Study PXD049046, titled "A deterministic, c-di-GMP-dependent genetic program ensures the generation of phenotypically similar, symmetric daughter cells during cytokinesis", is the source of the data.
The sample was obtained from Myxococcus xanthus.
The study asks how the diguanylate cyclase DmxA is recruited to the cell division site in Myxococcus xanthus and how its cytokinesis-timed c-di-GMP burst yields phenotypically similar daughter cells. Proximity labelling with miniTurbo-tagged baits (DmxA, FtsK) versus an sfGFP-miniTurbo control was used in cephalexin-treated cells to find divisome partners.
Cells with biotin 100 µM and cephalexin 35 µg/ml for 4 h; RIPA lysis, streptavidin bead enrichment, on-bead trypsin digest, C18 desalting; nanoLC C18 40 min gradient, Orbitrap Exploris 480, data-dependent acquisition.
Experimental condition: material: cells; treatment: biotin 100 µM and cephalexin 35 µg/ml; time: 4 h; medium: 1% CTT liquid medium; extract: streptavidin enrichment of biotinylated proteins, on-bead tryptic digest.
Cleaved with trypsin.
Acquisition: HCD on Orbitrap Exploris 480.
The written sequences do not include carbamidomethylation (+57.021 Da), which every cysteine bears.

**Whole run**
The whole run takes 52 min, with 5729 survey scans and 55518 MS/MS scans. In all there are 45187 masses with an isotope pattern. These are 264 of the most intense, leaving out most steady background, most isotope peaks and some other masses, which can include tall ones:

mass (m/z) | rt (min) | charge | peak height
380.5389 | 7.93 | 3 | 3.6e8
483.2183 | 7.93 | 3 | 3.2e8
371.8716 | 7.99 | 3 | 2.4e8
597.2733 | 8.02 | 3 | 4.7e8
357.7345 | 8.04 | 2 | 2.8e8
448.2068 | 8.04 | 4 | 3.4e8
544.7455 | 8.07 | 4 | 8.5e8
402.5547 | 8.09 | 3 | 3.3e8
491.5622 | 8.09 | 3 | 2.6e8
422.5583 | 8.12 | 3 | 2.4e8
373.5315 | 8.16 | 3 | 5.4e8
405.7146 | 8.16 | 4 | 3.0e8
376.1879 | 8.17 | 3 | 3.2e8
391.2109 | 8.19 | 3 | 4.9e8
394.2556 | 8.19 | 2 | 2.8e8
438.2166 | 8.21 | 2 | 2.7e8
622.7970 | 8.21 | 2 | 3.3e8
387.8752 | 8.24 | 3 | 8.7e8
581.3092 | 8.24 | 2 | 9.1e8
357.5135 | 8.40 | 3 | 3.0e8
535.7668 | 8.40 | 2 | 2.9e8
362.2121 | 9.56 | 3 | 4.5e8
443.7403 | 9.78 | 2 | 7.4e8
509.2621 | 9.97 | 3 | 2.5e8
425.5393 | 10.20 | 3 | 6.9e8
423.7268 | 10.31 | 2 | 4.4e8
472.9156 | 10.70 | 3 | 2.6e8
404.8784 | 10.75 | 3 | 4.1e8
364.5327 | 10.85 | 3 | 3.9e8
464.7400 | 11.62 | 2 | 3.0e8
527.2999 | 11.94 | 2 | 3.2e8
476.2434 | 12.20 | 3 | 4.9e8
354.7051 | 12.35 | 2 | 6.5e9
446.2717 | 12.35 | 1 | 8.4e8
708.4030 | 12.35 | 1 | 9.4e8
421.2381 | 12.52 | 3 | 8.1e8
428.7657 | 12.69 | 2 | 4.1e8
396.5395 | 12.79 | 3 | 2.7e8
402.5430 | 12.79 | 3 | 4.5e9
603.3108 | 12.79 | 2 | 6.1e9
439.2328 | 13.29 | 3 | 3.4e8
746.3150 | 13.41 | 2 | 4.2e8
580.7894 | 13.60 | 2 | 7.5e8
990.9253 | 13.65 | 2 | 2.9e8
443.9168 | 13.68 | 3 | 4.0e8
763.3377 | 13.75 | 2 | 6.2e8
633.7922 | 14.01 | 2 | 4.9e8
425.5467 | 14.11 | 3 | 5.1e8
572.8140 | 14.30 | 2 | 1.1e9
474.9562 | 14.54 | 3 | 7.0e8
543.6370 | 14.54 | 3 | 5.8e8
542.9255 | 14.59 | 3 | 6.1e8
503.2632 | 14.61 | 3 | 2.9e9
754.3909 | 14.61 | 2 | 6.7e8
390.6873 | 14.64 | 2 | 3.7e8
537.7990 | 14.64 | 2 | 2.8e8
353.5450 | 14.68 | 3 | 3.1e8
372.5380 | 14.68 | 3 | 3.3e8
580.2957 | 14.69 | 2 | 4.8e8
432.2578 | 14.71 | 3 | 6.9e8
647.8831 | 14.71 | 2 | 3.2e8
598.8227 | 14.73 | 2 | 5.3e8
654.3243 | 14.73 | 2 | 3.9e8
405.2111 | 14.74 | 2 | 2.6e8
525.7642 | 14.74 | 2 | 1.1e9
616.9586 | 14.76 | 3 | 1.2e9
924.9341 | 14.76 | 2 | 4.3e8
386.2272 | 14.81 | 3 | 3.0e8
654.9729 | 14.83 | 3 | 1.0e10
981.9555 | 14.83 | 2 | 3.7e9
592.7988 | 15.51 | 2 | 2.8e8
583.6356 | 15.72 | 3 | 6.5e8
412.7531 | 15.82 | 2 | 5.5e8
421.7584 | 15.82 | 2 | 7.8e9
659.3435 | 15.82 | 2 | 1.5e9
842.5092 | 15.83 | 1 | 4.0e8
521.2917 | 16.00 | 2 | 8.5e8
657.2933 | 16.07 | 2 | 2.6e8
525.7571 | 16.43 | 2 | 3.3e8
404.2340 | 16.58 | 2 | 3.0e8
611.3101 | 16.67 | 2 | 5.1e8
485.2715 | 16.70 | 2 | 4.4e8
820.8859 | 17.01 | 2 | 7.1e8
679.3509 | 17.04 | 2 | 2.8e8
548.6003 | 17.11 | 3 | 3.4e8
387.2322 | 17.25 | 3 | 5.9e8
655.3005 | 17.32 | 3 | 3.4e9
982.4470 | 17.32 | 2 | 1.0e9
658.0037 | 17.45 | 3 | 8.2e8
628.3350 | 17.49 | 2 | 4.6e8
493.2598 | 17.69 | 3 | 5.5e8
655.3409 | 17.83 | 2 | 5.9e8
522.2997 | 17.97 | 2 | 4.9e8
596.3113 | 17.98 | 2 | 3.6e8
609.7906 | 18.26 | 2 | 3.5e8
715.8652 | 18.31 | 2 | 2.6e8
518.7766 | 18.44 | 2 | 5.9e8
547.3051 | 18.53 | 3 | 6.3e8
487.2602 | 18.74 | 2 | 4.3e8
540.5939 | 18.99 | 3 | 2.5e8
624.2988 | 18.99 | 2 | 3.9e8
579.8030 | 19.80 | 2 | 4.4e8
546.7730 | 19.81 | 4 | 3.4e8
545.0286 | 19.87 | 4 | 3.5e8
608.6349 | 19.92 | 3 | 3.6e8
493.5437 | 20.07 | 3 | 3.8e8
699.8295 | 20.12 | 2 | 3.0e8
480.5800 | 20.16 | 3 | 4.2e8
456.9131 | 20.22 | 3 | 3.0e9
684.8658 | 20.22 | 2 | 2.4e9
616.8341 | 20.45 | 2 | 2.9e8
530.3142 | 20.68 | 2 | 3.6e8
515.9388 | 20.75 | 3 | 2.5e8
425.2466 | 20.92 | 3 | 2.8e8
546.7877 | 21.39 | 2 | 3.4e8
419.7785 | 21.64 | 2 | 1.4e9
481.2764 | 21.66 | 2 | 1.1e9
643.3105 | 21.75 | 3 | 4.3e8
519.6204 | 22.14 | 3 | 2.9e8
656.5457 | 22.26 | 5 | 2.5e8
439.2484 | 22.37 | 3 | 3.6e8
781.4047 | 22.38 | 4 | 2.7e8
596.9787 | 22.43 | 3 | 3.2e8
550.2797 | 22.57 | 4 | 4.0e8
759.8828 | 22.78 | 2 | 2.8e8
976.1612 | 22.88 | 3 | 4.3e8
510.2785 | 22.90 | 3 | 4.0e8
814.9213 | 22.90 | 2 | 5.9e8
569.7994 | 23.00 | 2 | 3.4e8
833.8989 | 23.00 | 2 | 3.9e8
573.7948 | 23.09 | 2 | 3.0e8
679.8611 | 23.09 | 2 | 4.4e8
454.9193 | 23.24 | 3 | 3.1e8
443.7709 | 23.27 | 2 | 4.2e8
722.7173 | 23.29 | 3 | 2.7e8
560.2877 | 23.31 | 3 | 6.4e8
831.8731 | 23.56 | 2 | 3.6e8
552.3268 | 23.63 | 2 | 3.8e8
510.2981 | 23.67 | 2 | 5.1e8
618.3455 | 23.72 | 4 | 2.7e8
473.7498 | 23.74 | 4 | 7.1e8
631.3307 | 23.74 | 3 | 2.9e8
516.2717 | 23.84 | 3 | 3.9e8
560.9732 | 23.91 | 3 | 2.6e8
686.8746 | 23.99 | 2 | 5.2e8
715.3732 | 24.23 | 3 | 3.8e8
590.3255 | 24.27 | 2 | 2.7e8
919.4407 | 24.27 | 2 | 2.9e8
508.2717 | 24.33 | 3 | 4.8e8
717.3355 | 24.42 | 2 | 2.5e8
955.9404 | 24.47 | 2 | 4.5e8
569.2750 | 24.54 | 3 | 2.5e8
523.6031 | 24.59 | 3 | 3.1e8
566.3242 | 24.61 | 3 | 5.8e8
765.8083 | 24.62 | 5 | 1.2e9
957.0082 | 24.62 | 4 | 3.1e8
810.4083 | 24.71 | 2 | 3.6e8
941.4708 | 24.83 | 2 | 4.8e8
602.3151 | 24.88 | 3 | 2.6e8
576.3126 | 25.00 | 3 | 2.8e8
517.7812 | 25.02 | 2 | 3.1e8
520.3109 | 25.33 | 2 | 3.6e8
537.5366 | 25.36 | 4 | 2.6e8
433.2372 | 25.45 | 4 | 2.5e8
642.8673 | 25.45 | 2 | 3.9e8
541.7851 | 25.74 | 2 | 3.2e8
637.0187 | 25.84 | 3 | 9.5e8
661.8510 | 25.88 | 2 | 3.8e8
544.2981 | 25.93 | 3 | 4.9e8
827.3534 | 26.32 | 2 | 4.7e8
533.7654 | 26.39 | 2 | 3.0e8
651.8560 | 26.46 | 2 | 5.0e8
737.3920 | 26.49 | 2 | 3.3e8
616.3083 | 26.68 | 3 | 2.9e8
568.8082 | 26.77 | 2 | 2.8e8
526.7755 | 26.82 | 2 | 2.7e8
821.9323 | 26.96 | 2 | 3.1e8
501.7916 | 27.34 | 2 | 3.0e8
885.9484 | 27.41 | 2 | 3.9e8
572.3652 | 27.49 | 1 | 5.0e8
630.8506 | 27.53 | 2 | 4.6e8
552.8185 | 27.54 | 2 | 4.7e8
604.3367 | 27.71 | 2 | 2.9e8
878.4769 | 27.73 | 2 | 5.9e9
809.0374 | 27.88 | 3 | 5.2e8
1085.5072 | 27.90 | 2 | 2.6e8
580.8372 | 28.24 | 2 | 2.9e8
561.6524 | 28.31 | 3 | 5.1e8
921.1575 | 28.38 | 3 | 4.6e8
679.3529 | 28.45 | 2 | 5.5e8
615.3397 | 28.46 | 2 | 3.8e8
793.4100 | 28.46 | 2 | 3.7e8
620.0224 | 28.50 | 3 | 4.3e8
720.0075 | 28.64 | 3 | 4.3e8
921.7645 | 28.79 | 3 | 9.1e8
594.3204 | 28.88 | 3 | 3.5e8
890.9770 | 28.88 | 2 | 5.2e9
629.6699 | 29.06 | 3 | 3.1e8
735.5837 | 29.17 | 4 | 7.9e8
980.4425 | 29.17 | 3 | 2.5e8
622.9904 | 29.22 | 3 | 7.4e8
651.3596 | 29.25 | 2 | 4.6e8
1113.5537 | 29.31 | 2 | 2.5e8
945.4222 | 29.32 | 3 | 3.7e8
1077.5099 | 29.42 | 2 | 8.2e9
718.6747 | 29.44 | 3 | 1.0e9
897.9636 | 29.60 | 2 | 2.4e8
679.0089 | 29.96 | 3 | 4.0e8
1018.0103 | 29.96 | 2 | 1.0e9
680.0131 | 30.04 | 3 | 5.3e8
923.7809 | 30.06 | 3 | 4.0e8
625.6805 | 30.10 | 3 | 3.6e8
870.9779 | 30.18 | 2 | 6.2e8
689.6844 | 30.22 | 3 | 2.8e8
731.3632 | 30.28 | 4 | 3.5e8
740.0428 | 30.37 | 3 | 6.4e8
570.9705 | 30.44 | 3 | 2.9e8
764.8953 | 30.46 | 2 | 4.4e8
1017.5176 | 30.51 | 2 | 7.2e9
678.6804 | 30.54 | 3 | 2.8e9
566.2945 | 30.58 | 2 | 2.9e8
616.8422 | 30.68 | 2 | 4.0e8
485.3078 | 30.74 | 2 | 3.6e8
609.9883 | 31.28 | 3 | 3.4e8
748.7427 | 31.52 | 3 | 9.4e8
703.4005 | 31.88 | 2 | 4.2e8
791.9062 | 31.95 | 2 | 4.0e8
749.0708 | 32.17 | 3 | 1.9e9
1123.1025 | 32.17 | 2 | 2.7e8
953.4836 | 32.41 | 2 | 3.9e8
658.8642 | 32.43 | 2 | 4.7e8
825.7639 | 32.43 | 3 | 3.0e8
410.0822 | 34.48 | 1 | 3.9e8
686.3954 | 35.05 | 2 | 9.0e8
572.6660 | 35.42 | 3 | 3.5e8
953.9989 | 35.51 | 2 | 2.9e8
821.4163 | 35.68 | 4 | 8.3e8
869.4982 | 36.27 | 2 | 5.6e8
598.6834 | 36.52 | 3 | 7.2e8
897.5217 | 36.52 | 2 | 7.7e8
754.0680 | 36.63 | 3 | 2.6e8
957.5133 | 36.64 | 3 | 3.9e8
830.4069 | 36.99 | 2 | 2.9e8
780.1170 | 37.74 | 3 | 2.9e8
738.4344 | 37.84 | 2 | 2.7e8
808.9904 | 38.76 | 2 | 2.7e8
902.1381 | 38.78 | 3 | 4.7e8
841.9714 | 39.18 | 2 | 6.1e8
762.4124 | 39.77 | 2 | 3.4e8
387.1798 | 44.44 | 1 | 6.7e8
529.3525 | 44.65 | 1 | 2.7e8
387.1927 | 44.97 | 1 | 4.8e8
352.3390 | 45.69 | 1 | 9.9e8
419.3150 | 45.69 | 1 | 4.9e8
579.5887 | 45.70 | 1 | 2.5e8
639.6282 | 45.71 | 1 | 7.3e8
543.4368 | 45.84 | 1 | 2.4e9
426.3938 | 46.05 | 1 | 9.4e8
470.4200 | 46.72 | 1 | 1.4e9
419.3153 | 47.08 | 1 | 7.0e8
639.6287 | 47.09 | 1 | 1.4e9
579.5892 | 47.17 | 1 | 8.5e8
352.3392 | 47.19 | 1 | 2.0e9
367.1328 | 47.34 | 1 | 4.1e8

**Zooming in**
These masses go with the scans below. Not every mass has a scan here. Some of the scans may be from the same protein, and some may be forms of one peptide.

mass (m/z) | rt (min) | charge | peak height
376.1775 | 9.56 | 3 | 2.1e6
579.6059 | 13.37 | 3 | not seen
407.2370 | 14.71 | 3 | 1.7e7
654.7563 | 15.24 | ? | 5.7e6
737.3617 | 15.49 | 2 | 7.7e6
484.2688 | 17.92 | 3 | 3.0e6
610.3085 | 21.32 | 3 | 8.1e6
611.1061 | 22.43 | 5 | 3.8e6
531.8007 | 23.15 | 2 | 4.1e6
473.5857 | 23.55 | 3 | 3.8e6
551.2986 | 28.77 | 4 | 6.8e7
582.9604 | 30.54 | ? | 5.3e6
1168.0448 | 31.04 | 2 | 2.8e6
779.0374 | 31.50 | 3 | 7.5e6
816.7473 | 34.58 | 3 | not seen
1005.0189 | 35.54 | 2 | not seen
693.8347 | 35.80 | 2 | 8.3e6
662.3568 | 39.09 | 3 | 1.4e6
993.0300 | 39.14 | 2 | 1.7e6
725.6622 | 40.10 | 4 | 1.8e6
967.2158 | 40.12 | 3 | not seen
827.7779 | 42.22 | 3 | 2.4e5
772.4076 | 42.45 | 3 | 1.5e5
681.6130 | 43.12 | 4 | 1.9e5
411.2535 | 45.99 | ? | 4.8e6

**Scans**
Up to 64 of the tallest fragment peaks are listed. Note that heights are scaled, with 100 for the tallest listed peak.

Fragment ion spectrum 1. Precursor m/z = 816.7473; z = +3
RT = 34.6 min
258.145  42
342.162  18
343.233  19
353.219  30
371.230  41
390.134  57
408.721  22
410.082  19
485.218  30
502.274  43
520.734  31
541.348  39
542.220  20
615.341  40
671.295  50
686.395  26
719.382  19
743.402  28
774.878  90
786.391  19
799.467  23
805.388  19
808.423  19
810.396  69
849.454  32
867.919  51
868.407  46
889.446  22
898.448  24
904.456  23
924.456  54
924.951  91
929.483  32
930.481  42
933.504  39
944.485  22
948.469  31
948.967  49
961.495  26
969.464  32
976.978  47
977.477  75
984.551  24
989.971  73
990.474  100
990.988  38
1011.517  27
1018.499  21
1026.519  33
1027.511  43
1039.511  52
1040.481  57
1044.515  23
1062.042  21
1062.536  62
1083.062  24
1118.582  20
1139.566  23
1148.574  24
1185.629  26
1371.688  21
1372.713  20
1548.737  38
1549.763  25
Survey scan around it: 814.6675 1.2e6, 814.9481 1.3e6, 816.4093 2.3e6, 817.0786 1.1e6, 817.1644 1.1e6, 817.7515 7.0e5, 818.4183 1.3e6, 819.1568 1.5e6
Rank 1: VASIVMLDAPDSTHLDVFQFSR
ID confidence: secure, 99%
Peak identities:
| m/z | ion |
|---|---|
| 990.474 | y17++ isotope |
| 924.951 | y16++ isotope |
| 774.878 | y13++ |
| 989.971 | y17++ |
| 810.396 | y14++ |
| 924.456 | y16++ |
| 1039.511 | y18++ |
| 867.919 | y15++ |
| 258.145 | b3 |
| 371.230 | b4 |
| 1548.737 | y13 |
| 353.219 | b4-H2O |
| 1011.517 | y8 |
| 898.448 | y7 |
| 1148.574 | y9 |
| 1139.566 | y20++ |
| 343.233 | a4 |

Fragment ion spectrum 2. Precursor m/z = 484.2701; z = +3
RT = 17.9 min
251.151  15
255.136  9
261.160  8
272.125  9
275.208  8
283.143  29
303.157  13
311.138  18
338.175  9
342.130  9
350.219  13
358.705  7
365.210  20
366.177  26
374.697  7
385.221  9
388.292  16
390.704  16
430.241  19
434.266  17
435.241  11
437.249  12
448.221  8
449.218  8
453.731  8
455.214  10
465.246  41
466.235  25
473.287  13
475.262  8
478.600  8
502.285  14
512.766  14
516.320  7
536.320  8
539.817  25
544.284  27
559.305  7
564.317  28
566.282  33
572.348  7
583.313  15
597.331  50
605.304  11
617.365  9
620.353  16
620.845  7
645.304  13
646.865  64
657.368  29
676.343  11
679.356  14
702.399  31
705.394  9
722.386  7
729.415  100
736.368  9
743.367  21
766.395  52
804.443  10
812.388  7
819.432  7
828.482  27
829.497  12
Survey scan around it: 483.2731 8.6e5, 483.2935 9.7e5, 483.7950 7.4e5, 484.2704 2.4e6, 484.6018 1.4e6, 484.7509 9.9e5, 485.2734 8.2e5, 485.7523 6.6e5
Rank 1: GTVDLHVPEDLKK
ID confidence: secure, 99%
Peak identities:
| m/z | ion |
|---|---|
| 729.415 | y6 |
| 646.865 | y11++ |
| 597.331 | y10++ |
| 465.246 | int VDLH |
| 828.482 | y7 |
| 366.177 | int DLH |
| 539.817 | y9++ |
| 365.210 | y6++ |
| 388.292 | y3 |
| 583.313 | int PEDLK |
| 350.219 | int LHV |
| 303.157 | b6-H2O++ |
| 605.304 | b6-H2O |
| 455.214 | int PEDL |
| 342.130 | int PED |
| 275.208 | y2 |
| 819.432 | b8 |
| 722.386 | b7 |

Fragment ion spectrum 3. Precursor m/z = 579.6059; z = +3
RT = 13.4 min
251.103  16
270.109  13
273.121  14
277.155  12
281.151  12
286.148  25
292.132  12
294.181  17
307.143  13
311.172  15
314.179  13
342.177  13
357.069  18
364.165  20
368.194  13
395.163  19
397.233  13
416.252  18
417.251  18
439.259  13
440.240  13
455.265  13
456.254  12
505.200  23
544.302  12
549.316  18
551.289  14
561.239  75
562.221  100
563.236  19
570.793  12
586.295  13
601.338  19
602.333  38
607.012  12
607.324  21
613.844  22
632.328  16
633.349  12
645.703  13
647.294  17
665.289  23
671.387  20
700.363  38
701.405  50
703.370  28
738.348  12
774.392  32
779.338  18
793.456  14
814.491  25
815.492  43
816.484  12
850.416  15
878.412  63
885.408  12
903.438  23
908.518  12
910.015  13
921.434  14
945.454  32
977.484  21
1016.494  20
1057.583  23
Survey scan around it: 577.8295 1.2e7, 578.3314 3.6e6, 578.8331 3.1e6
Rank 1: ALEDAGYAGSTPYHQR isolated at M+1
ID confidence: uncertain, 60%
Peak identities:
| m/z | ion |
|---|---|
| 700.363 | y5 |
| 945.454 | y8 |
| 286.148 | y2-NH3 |
| 1016.494 | y9 |
| 440.240 | y3 |

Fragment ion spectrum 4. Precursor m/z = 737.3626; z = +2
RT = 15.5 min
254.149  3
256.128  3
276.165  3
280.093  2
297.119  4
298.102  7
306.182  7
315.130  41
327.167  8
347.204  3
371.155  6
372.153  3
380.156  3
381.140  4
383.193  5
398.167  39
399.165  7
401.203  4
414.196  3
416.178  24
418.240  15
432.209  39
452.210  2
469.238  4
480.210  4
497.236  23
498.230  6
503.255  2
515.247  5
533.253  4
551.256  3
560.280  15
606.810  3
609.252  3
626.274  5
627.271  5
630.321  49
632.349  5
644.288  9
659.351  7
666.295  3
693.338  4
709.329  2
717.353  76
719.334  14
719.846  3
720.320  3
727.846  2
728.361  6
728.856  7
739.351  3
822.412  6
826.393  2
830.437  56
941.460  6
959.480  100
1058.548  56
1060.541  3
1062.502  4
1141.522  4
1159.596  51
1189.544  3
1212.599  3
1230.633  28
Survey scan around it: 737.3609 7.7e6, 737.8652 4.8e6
Rank 1: NEATVELSPDAATR
ID confidence: secure, 99%
Peak identities:
| m/z | ion |
|---|---|
| 959.480 | y9 |
| 717.353 | y7 |
| 1058.548 | y10 |
| 830.437 | y8 |
| 1159.596 | y11 |
| 630.321 | y6 |
| 315.130 | b3 |
| 398.167 | b4-H2O |
| 1230.633 | y12 |
| 416.178 | b4 |
| 497.236 | b5-H2O |
| 418.240 | y4 |
| 644.288 | b6 |
| 298.102 | b3-NH3 |
| 728.856 | parent-NH3++ |
| 371.155 | int SPDA |
| 728.361 | parent-H2O++ |
| 941.460 | b9 |
| 626.274 | b6-H2O |
| 515.247 | b5 |
| 297.119 | b3-H2O |
| 401.203 | int EATV |
| 276.165 | y2 |
| 606.810 | y12-H2O++ |
| 347.204 | y3 |
| 826.393 | b8-H2O |

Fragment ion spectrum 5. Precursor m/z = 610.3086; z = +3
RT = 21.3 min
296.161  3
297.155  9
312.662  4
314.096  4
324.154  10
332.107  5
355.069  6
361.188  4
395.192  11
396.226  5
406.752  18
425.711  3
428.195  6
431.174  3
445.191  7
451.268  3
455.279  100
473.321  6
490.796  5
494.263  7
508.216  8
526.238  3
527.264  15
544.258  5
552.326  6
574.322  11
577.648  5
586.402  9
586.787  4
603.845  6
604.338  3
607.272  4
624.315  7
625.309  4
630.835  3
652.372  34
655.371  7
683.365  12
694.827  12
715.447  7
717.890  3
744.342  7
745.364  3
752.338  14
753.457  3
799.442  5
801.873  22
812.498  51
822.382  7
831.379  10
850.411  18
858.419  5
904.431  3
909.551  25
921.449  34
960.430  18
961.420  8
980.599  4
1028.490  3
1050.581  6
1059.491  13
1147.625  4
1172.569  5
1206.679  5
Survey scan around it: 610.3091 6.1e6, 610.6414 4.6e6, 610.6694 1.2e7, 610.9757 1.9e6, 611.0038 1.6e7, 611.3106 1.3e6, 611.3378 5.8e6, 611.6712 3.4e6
Rank 1: ILVDSELVESHVNCSK
ID confidence: secure, 99%
Peak identities:
| m/z | ion |
|---|---|
| 801.873 | y14++ |
| 960.430 | y8 |
| 752.338 | y13++ |
| 1059.491 | y9 |
| 694.827 | y12++ |
| 831.379 | y7 |
| 508.216 | y4 |
| 744.342 | y6 |
| 858.419 | y15++ |
| 1172.569 | y10 |
| 586.787 | y10++ |
Looks chimeric with: VPAQMPPEAPPELVAKR (3+, m/z 610.67): b4 396.226, y4 473.321, b5 527.264, y5 586.402, b6 624.315, y6 715.447, y7 812.498, b8 850.411, y8 909.551, b9 921.449, y11 1206.679

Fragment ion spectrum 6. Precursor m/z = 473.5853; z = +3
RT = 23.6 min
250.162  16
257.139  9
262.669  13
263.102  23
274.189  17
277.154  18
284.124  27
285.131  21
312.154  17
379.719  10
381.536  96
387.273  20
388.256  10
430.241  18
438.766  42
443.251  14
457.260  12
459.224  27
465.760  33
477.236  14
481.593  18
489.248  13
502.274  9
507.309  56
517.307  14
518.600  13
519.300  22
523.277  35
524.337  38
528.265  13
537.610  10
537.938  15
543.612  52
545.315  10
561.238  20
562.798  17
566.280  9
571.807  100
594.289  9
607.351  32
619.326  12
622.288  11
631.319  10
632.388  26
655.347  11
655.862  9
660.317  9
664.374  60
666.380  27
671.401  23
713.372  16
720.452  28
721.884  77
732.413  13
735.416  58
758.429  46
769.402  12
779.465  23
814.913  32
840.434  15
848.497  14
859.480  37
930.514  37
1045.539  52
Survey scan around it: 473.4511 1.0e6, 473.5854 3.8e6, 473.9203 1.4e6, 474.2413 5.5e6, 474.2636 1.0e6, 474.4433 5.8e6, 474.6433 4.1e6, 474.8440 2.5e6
Rank 1: LYPDATSFHLVR
ID confidence: secure, 99%
Peak identities:
| m/z | ion |
|---|---|
| 571.807 | y10++ |
| 381.536 | y10+++ |
| 507.309 | y4-NH3 |
| 1045.539 | y9 |
| 758.429 | y6 |
| 524.337 | y4 |
| 859.480 | y7 |
| 930.514 | y8 |
| 523.277 | y9++ |
| 465.760 | y8++ |
| 284.124 | int PDA |
| 671.401 | y5 |
| 387.273 | y3 |
| 277.154 | b2 |
| 430.241 | y7++ |
| 274.189 | y2 |
| 562.798 | y10-H2O++ |
| 262.669 | y4++ |
| 379.719 | y6++ |

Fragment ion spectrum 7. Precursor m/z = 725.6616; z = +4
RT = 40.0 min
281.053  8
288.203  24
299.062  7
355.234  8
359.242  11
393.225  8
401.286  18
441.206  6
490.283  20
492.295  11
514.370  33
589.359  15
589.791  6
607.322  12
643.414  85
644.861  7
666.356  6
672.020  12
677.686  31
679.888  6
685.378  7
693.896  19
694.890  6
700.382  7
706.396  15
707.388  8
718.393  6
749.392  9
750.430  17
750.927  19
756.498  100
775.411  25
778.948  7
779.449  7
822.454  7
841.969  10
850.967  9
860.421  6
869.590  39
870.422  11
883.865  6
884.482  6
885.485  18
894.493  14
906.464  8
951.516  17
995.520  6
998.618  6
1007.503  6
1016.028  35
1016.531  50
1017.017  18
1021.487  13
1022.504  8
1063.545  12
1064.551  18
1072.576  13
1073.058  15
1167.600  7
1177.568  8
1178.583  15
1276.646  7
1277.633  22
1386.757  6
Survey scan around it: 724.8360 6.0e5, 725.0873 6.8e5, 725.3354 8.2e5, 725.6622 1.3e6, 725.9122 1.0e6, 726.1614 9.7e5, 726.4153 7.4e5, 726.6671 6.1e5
Rank 1: LAAHVDVKPEQVVLGSGSNELIELLIR
ID confidence: secure, 99%
Peak identities:
| m/z | ion |
|---|---|
| 756.498 | y6 |
| 643.414 | y5 |
| 1016.531 | b20++ isotope |
| 869.590 | y7 |
| 1016.028 | b20++ |
| 514.370 | y4 |
| 677.686 | b20+++ |
| 288.203 | y2 |
| 693.896 | b13++ |
| 750.927 | b14++ isotope |
| 401.286 | y3 |
| 885.485 | b18-H2O++ |
| 951.516 | b19++ |
| 750.430 | b14++ |
| 706.396 | b7 |
| 894.493 | b18++ |
| 1072.576 | b21++ |
| 607.322 | b6 |
| 1063.545 | b21-H2O++ |
| 492.295 | b5 |
| 841.969 | b17-H2O++ |
| 850.967 | b17++ |
| 393.225 | b4 |
| 779.449 | b15++ isotope |
| 822.454 | b16++ |
| 778.948 | b15++ |
| 685.378 | b13-NH3++ |
| 998.618 | y8 |
| 1386.757 | b13 |
| 1007.503 | b20-NH3++ |

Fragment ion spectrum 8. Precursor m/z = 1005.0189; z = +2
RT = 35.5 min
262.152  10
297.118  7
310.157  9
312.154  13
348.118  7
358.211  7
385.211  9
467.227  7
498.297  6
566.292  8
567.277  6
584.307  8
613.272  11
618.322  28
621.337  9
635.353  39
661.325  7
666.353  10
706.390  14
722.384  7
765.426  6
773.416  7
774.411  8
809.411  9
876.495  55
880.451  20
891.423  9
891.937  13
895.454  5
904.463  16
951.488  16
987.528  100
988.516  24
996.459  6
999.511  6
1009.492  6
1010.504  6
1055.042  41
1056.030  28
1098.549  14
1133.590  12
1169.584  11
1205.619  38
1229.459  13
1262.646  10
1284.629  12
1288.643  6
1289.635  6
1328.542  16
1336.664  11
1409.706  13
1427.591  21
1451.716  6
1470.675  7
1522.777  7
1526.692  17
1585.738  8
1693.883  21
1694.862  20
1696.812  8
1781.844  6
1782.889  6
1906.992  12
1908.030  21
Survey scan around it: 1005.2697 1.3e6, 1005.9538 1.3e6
Rank 1: LLPVDWDAFAASTPSVYR isolated at M+1
ID confidence: secure, 99%
Peak identities:
| m/z | ion |
|---|---|
| 880.451 | y8 |
| 951.488 | y9 |
| 1098.549 | y10 |
| 706.390 | b6-H2O |
| 1284.629 | y12 |
| 1169.584 | y11 |
| 621.337 | y5 |
| 809.411 | y7 |
| 891.423 | y16++ |
| 1585.738 | y14 |
| 1470.675 | y13 |
| 722.384 | y6 |
| 1781.844 | y16 |

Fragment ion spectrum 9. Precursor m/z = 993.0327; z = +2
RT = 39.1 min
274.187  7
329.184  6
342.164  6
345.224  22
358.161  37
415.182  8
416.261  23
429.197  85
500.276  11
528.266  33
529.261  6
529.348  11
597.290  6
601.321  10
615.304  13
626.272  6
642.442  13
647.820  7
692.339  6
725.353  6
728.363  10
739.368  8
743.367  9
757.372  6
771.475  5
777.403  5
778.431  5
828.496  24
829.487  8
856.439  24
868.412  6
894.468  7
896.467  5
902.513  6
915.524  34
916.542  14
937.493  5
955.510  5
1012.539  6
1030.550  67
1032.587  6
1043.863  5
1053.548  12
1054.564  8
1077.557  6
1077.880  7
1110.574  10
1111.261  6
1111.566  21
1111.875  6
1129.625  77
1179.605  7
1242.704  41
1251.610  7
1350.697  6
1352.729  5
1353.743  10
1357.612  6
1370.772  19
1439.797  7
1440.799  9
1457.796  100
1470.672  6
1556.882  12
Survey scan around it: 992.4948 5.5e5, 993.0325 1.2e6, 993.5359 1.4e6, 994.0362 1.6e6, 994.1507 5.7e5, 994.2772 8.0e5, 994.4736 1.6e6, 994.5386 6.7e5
Rank 1: DIEAVSQLVDSGELLAAVR
ID confidence: secure, 99%
Peak identities:
| m/z | ion |
|---|---|
| 1457.796 | y14 |
| 429.197 | b4 |
| 1129.625 | y11 |
| 1030.550 | y10 |
| 1242.704 | y12 |
| 358.161 | b3 |
| 915.524 | y9 |
| 528.266 | b5 |
| 856.439 | b8 |
| 828.496 | y8 |
| 416.261 | y4 |
| 345.224 | y3 |
| 1370.772 | y13 |
| 615.304 | b6 |
| 1556.882 | y15 |
| 529.348 | y5 |
| 500.276 | a5 |
| 1353.743 | y13-NH3 |
| 743.367 | b7 |
| 1440.799 | y14-H2O isotope |
| 274.187 | y2 |
| 1439.797 | y14-H2O |
| 329.184 | int SQL |
| 725.353 | b7-H2O |
| 1012.539 | y10-H2O |
| 597.290 | b6-H2O |
| 955.510 | b9 |
| 937.493 | b9-H2O |
| 771.475 | y7 |

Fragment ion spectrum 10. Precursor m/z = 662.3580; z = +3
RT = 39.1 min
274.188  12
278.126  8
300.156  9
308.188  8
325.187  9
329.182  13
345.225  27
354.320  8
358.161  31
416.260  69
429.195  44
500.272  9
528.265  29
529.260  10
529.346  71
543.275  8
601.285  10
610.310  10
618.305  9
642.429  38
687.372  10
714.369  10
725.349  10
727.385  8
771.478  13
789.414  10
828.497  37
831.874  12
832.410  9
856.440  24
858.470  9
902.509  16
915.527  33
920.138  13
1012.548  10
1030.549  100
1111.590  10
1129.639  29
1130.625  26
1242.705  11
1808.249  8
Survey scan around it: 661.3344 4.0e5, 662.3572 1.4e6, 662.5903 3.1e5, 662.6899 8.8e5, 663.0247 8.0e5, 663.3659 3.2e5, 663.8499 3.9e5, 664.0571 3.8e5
The same neutral mass as scan 9, in a different charge state and at about the same time. Shared peaks include that scan's y4, y5, y7, y8, y9, y10, y11 and y12.
Rank 1: DIEAVSQLVDSGELLAAVR
ID confidence: secure, 99%
Peak identities:
| m/z | ion |
|---|---|
| 1030.549 | y10 |
| 529.346 | y5 |
| 416.260 | y4 |
| 429.195 | b4 |
| 642.429 | y6 |
| 828.497 | y8 |
| 915.527 | y9 |
| 358.161 | b3 |
| 528.265 | b5 |
| 1129.639 | y11 |
| 345.225 | y3 |
| 856.440 | b8 |
| 771.478 | y7 |
| 329.182 | int SQL |
| 274.188 | y2 |
| 1242.705 | y12 |
| 1012.548 | y10-H2O |
| 725.349 | b7-H2O |
| 300.156 | int EAV |
| 500.272 | a5 |

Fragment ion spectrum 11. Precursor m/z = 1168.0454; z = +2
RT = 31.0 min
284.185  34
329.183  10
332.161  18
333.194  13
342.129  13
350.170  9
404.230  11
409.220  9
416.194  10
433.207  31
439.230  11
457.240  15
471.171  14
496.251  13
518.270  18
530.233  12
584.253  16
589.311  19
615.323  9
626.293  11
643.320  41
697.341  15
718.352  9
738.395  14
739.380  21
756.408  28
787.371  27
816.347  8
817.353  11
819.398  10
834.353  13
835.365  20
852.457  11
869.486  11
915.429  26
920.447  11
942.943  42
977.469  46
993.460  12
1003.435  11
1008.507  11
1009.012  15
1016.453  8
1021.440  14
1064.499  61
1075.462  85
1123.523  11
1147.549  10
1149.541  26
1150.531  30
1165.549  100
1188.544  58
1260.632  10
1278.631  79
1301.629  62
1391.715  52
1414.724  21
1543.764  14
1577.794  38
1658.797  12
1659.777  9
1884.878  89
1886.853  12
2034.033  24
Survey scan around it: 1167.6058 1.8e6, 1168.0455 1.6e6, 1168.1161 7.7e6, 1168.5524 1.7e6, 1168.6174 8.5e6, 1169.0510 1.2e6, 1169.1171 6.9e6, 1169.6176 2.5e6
Rank 1: TFTTPEDEILLCQGSFSAYR
ID confidence: secure, 99%
Peak identities:
| m/z | ion |
|---|---|
| 1884.878 | y16 |
| 1075.462 | y9 |
| 1301.629 | y11 |
| 1188.544 | y10 |
| 942.943 | y16++ |
| 643.320 | y5 |
| 433.207 | b4-H2O |
| 787.371 | y7 |
| 915.429 | y8 |
| 1414.724 | y12 |
| 332.161 | b3-H2O |
| 584.253 | int PEDEI |
| 697.341 | int PEDEIL |
| 1543.764 | y13 |
| 471.171 | int PEDE |
| 342.129 | int PED |
| 496.251 | y4 |
| 1658.797 | y14 |
| 993.460 | y17++ |
| 626.293 | y5-NH3 |
| 1147.549 | b10 |
| 1260.632 | b11 |
| 350.170 | b3 |
| 409.220 | y3 |
| 1016.453 | b9-H2O |

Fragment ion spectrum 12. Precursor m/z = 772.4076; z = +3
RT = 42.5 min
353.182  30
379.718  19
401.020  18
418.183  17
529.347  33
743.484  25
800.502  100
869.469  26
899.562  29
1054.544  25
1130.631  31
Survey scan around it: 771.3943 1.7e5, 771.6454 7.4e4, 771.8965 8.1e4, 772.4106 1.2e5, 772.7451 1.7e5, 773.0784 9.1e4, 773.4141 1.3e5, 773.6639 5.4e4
Rank 1: EGLALVNGTQAMCAVGTLLQLR
ID confidence: probable, 90%
Peak identities:
| m/z | ion |
|---|---|
| 800.502 | y7 |
| 529.347 | y4 |
| 1130.631 | y10 |
| 353.182 | b4-H2O |
| 899.562 | y8 |
| 743.484 | y6 |
| 1054.544 | b11 |

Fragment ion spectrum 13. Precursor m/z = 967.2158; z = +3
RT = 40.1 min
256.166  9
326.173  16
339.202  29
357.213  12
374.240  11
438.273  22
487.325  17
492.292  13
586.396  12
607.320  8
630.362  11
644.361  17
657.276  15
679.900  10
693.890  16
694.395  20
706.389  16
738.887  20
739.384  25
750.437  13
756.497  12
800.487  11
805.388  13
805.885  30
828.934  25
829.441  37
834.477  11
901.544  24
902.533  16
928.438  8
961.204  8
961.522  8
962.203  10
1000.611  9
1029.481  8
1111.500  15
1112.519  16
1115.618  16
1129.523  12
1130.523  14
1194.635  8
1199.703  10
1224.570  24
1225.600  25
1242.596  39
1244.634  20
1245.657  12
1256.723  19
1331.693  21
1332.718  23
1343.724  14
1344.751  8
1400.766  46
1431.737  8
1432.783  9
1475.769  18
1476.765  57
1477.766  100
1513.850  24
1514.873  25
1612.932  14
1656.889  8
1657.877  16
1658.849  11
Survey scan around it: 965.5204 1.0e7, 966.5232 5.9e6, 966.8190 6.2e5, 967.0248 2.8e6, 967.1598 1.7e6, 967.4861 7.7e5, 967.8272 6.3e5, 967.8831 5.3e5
Same neutral mass as scan 7, at another charge and at about the same time. Recurring here: that scan's b5, b6, b7, b13++, b14++ and y6.
Rank 1: LAAHVDVKPEQVVLGSGSNELIELLIR
ID confidence: probable, 90%
Peak identities:
| m/z | ion |
|---|---|
| 1400.766 | y13 |
| 1513.850 | y14 |
| 694.395 | b13++ isotope |
| 1256.723 | y11 |
| 644.361 | b12++ |
| 706.389 | b7 |
| 693.890 | b13++ |
| 1612.932 | y15 |
| 750.437 | b14++ |
| 492.292 | b5 |
| 756.497 | y6 |
| 357.213 | int VLGS |
| 834.477 | b8 |
| 1199.703 | y10 |
| 256.166 | b3 |
| 961.522 | parent-NH3+++ |
| 607.320 | b6 |
| 961.204 | parent-H2O+++ |
Looks chimeric with: IEGVDHEFTTIPEVSEDVTDVVLNLK (3+, m/z 966.83): y3 374.240, y4 487.325, y5 586.396, y7 800.487, b10 1129.523, b11 1242.596

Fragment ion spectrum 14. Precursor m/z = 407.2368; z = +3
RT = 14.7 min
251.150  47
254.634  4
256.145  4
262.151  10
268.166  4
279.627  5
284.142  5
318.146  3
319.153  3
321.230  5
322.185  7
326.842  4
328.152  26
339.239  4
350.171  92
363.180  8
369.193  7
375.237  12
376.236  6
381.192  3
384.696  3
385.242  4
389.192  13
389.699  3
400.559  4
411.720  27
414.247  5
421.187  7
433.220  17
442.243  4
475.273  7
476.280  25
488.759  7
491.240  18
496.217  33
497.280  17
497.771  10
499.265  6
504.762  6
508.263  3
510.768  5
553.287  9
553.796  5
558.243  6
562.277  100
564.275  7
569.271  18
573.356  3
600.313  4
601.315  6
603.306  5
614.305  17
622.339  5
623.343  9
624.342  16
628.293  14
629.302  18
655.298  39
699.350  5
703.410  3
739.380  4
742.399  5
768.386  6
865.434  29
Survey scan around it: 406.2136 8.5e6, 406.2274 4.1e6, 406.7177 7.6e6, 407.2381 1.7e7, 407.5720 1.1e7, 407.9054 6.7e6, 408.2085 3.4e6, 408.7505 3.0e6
Rank 1: IIKPLPHMDR
ID confidence: secure, 99%
Peak identities:
| m/z | ion |
|---|---|
| 655.298 | y5 |
| 865.434 | y7 |
| 328.152 | y5++ |
| 433.220 | y7++ |
| 421.187 | y3 |
| 488.759 | y8-NH3++ |
| 558.243 | y4 |
| 768.386 | y6 |
| 279.627 | y4++ |
| 319.153 | y5-H2O++ |
| 384.696 | y6++ |

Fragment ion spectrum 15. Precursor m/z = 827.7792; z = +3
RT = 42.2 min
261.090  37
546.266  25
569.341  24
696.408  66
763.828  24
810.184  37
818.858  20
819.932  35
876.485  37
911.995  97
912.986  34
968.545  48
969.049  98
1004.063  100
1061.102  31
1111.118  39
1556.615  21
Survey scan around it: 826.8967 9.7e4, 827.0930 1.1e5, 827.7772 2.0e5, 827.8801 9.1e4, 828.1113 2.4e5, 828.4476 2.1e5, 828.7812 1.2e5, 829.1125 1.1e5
Rank 1: METLALALDMLNRDVVPVVPER
ID confidence: probable, 90%
Peak identities:
| m/z | ion |
|---|---|
| 1004.063 | y18++ |
| 969.049 | y17++ isotope |
| 911.995 | y16++ |
| 696.408 | y6 |
| 968.545 | y17++ |
| 1111.118 | y20++ |
| 876.485 | y15++ |
| 261.090 | b2 |
| 819.932 | y14++ |
| 546.266 | b5 |

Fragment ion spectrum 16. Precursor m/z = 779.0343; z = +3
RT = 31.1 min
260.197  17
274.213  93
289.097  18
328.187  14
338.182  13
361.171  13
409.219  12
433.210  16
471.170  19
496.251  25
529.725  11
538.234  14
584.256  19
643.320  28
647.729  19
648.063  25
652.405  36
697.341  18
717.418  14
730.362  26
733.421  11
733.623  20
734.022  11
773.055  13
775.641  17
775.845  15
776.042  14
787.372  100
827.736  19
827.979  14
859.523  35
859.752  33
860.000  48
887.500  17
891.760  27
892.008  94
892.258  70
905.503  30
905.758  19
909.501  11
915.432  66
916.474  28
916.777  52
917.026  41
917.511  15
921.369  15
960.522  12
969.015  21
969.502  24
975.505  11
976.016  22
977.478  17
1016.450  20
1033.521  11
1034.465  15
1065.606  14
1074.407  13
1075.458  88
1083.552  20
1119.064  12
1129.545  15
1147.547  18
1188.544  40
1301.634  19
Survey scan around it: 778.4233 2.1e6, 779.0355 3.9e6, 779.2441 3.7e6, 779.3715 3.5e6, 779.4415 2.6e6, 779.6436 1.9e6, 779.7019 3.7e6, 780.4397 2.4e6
The same neutral mass as scan 11, at another charge and at about the same time. Recurring here: scan 11's y3, y4, y5, y7, y8, y9, y10 and y11.
Rank 1: TFTTPEDEILLCQGSFSAYR
ID confidence: secure, 99%
Peak identities:
| m/z | ion |
|---|---|
| 787.372 | y7 |
| 1075.458 | y9 |
| 915.432 | y8 |
| 1188.544 | y10 |
| 643.320 | y5 |
| 496.251 | y4 |
| 1016.450 | b9-H2O |
| 1301.634 | y11 |
| 584.256 | int PEDEI |
| 471.170 | int PEDE |
| 1147.547 | b10 |
| 697.341 | int PEDEIL |
| 433.210 | b4-H2O |
| 1034.465 | b9 |
| 1129.545 | b10-H2O |
| 538.234 | y9++ |
| 338.182 | y2 |
| 409.219 | y3 |
| 529.725 | y9-NH3++ |

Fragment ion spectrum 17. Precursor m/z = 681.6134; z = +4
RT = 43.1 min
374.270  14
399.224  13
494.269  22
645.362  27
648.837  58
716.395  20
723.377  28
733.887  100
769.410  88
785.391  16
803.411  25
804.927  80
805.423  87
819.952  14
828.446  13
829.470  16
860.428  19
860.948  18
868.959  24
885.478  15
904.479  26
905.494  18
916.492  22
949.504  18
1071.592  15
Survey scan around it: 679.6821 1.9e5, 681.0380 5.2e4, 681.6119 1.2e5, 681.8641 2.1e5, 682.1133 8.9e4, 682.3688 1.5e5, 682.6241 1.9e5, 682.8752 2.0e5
Rank 1: MPFNLTVLAQAAGLAALEDTEHVRR
ID confidence: probable, 90%
Peak identities:
| m/z | ion |
|---|---|
| 733.887 | y13++ |
| 769.410 | y14++ |
| 805.423 | y15++ isotope |
| 804.927 | y15++ |
| 648.837 | y11++ |
| 904.479 | y17++ |
| 803.411 | b7 |
| 868.959 | y16++ |
| 916.492 | b8 |
| 785.391 | b7-H2O |
| 399.224 | y6++ |

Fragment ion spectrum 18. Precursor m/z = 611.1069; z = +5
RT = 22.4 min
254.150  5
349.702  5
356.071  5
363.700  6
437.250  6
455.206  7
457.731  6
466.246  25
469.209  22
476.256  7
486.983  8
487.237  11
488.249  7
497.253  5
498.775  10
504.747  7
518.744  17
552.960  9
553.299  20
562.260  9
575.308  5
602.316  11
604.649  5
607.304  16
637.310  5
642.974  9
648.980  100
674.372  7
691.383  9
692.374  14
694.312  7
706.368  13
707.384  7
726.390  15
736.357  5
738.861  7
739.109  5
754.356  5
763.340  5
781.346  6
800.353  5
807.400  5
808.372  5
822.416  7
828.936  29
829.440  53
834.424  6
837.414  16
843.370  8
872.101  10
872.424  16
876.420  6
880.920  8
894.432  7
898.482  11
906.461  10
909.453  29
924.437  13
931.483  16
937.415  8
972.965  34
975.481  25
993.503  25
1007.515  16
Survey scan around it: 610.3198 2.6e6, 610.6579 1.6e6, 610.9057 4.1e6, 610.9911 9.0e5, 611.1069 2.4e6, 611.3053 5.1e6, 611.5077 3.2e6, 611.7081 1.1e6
Rank 1: VLSHPASVDSIPSSAGREDHVSMGMTAALK isolated at M+1
ID confidence: probable, 90%
Peak identities:
| m/z | ion |
|---|---|
| 648.980 | y19+++ |
| 972.965 | y19++ |
| 909.453 | y9 |
| 993.503 | b10 |
| 975.481 | b10-H2O |
| 607.304 | parent-H2O^5 |
| 837.414 | y16++ |
| 872.424 | y17-NH3++ |
| 692.374 | b7 |
| 924.437 | y18++ |
| 602.316 | b12++ |
| 906.461 | b9 |
| 872.101 | y26+++ |
| 691.383 | y7 |
| 880.920 | y17++ |
| 822.416 | y8 |
| 455.206 | int HVSM |
| 488.249 | b10-H2O++ |
| 674.372 | b7-H2O |
| 437.250 | b4 |
| 497.253 | b10++ |

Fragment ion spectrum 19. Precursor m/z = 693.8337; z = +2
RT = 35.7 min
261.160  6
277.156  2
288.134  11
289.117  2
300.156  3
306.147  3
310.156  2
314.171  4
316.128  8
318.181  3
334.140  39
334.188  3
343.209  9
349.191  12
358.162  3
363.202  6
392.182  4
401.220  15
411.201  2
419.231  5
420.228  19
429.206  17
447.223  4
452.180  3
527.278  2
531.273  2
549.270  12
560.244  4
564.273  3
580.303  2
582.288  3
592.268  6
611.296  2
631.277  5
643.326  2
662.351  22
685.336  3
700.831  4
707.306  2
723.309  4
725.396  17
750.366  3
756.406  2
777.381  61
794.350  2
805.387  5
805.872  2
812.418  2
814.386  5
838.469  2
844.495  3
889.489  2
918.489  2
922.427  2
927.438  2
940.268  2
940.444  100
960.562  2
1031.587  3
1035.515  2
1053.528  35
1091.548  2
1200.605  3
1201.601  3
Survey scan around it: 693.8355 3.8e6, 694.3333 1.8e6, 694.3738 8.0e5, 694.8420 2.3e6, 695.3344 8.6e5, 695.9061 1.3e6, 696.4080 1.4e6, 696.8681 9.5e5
Rank 1: EGFLYDLEAMAK
ID confidence: secure, 99%
Peak identities:
| m/z | ion |
|---|---|
| 940.444 | y8 |
| 777.381 | y7 |
| 334.140 | b3 |
| 1053.528 | y9 |
| 662.351 | y6 |
| 420.228 | y4 |
| 549.270 | y5 |
| 349.191 | y3 |
| 316.128 | b3-H2O |
| 261.160 | int FL |
| 419.231 | a4 |
| 392.182 | int LYD |
| 447.223 | b4 |
| 314.171 | int LEA |
| 358.162 | int DLE |
| 318.181 | int GFL |
| 1201.601 | y10 isotope |
| 1200.605 | y10 |
| 306.147 | a3 |
| 922.427 | y8-H2O |
| 1035.515 | y9-H2O |
| 707.306 | b6-H2O |
| 277.156 | int LY |
Looks chimeric with: DIAEANAELLAQLPGIDPAR (3+, m/z 693.04): b3 300.156, y3 343.209, y7 725.396, b9 927.438

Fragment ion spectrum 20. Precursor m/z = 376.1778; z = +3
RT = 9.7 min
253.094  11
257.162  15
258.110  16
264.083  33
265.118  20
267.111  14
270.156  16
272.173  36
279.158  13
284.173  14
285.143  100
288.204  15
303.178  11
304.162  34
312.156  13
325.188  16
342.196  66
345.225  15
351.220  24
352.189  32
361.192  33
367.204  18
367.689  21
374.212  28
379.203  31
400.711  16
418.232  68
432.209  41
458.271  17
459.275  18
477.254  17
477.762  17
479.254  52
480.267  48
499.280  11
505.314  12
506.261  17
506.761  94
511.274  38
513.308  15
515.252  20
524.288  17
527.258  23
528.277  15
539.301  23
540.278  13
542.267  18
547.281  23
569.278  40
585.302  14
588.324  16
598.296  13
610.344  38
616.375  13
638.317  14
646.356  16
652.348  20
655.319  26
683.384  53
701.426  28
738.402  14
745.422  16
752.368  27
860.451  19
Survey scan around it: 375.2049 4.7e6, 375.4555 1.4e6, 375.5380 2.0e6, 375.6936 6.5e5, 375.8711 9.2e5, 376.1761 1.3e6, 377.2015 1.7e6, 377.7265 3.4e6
Rank 1: CMPQVHGAAR
ID confidence: secure, 98%
Peak identities:
| m/z | ion |
|---|---|
| 418.232 | y8++ |
| 610.344 | y6 |
| 511.274 | y5 |
| 264.083 | a2 |
| 361.192 | y7-NH3++ |
| 374.212 | y4 |
| 738.402 | y7 |
| 279.158 | y8+++ |

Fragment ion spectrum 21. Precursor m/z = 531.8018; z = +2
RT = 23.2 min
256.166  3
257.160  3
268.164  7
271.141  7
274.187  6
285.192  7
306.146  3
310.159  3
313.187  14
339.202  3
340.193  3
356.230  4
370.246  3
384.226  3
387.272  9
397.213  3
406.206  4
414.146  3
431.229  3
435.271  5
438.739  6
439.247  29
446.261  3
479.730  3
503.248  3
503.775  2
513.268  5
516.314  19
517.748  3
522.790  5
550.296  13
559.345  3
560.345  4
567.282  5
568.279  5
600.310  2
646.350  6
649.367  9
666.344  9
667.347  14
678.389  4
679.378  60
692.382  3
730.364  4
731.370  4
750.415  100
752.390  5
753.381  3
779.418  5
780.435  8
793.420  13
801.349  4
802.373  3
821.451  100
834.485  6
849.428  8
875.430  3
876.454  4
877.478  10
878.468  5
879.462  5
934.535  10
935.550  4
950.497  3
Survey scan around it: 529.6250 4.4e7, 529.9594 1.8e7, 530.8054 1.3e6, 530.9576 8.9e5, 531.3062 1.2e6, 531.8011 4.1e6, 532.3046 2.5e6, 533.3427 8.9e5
Rank 1: GALAAYELVR
ID confidence: secure, 99%
Peak identities:
| m/z | ion |
|---|---|
| 750.415 | y6 |
| 821.451 | y7 |
| 679.378 | y5 |
| 516.314 | y4 |
| 313.187 | b4 |
| 934.535 | y8 |
| 387.272 | y3 |
| 285.192 | a4 |
| 274.187 | y2 |
| 356.230 | a5 |
| 257.160 | y2-NH3 |
| 256.166 | int ALA |
| 340.193 | y5++ |
| 384.226 | b5 |
| 370.246 | y3-NH3 |
| 306.146 | int AAY |

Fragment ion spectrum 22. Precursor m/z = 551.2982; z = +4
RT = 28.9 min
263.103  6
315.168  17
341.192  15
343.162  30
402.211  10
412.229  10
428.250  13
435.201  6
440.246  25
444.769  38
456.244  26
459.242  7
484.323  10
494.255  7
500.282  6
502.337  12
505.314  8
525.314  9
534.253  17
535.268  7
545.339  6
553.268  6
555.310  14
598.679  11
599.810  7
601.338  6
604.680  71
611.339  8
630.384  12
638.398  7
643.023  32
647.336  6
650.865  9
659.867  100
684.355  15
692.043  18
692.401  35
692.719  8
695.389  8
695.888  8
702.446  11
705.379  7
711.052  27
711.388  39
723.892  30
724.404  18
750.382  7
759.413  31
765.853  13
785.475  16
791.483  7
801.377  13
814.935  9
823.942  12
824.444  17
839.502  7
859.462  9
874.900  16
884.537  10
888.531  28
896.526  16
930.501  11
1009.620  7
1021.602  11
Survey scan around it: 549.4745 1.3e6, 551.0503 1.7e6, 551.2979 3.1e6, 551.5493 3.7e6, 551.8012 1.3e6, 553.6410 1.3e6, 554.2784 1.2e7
Rank 1: AGFDPSRPDLHLGHSLLLTR
ID confidence: probable, 95%
Peak identities:
| m/z | ion |
|---|---|
| 604.680 | y16+++ |
| 711.388 | y19+++ isotope |
| 643.023 | b18+++ |
| 711.052 | y19+++ |
| 692.043 | y18+++ |
| 896.526 | y8 |
| 630.384 | y11++ |
| 502.337 | y4 |
| 702.446 | y6 |
| 484.323 | y4-H2O |
| 505.314 | y9++ |
| 1009.620 | y9 |
| 839.502 | y7 |
Looks chimeric with: AGDVIVEAGAPAEHVFLLAHGK (4+, m/z 551.05): y3 341.192, b4 343.162, y4 412.229, b5 456.244, y5 525.314, b6 555.310, y6 638.398, b7 684.355, y8 884.537

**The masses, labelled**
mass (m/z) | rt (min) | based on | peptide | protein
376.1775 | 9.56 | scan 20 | CMPQVHGAAR | hutH
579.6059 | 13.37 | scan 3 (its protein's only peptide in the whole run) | ALEDAGYAGSTPYHQR isolated at M+1 (uncertain) | Polyketide synthase (Q1D5G1), if the peptide is right (rests on one peptide)
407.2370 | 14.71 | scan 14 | IIKPLPHMDR | Energy transducer TonB (A0AAE6FX81)
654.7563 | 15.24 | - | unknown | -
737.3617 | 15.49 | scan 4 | NEATVELSPDAATR | hutH
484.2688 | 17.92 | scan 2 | GTVDLHVPEDLKK | tyrS
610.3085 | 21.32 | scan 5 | ILVDSELVESHVNCSK | hutH
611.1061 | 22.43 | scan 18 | VLSHPASVDSIPSSAGREDHVSMGMTAALK isolated at M+1 | hutH
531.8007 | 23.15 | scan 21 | GALAAYELVR | hutH
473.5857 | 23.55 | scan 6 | LYPDATSFHLVR | hisC
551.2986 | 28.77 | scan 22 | AGFDPSRPDLHLGHSLLLTR | tyrS
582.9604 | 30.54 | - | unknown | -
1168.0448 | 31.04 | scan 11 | TFTTPEDEILLCQGSFSAYR | hisC
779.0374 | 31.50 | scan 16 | TFTTPEDEILLCQGSFSAYR | hisC
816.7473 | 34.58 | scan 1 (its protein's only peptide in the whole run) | VASIVMLDAPDSTHLDVFQFSR | Polyketide synthase (Q1D5G1) (rests on one peptide)
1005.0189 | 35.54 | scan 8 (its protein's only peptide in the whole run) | LLPVDWDAFAASTPSVYR isolated at M+1 | Polyketide synthase (Q1D5G1) (rests on one peptide)
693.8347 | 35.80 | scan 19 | EGFLYDLEAMAK | hisC
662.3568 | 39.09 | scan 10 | DIEAVSQLVDSGELLAAVR | hutH
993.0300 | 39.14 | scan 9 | DIEAVSQLVDSGELLAAVR | hutH
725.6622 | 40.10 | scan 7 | LAAHVDVKPEQVVLGSGSNELIELLIR | hisC
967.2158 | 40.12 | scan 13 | LAAHVDVKPEQVVLGSGSNELIELLIR | hisC
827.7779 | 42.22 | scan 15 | METLALALDMLNRDVVPVVPER | hutH
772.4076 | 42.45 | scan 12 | EGLALVNGTQAMCAVGTLLQLR | hutH
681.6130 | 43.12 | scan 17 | MPFNLTVLAQAAGLAALEDTEHVRR | hisC
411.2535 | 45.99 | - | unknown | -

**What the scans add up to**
- Scans 1 and 8: 2 peptides of Polyketide synthase (MXAN_3932, Q1D5G1). These scans cover residues 1602-1619 and 2846-2867 of its 3037 residues. Scan 3 may belong here too.
- Scans 2 and 22: 2 peptides of Tyrosine--tRNA ligase (tyrS, A0AAE6FZW0). These scans cover residues 21-33 and 49-68 of its 420 residues.
- Scans 4, 5, 9, 10, 12, 15, 18, 20 and 21: 8 peptides of Histidine ammonia-lyase (hutH, Q1D6R1). These scans cover residues 24-37, 119-140, 192-213, 262-277, 286-295, 399-428, 462-471 and 486-504 of its 508 residues.
- Scans 6, 7, 11, 13, 16, 17 and 19: 5 peptides of Histidinol-phosphate aminotransferase (hisC, Q1D556). These scans cover residues 62-73, 75-121, 138-149 and 252-276 of its 363 residues.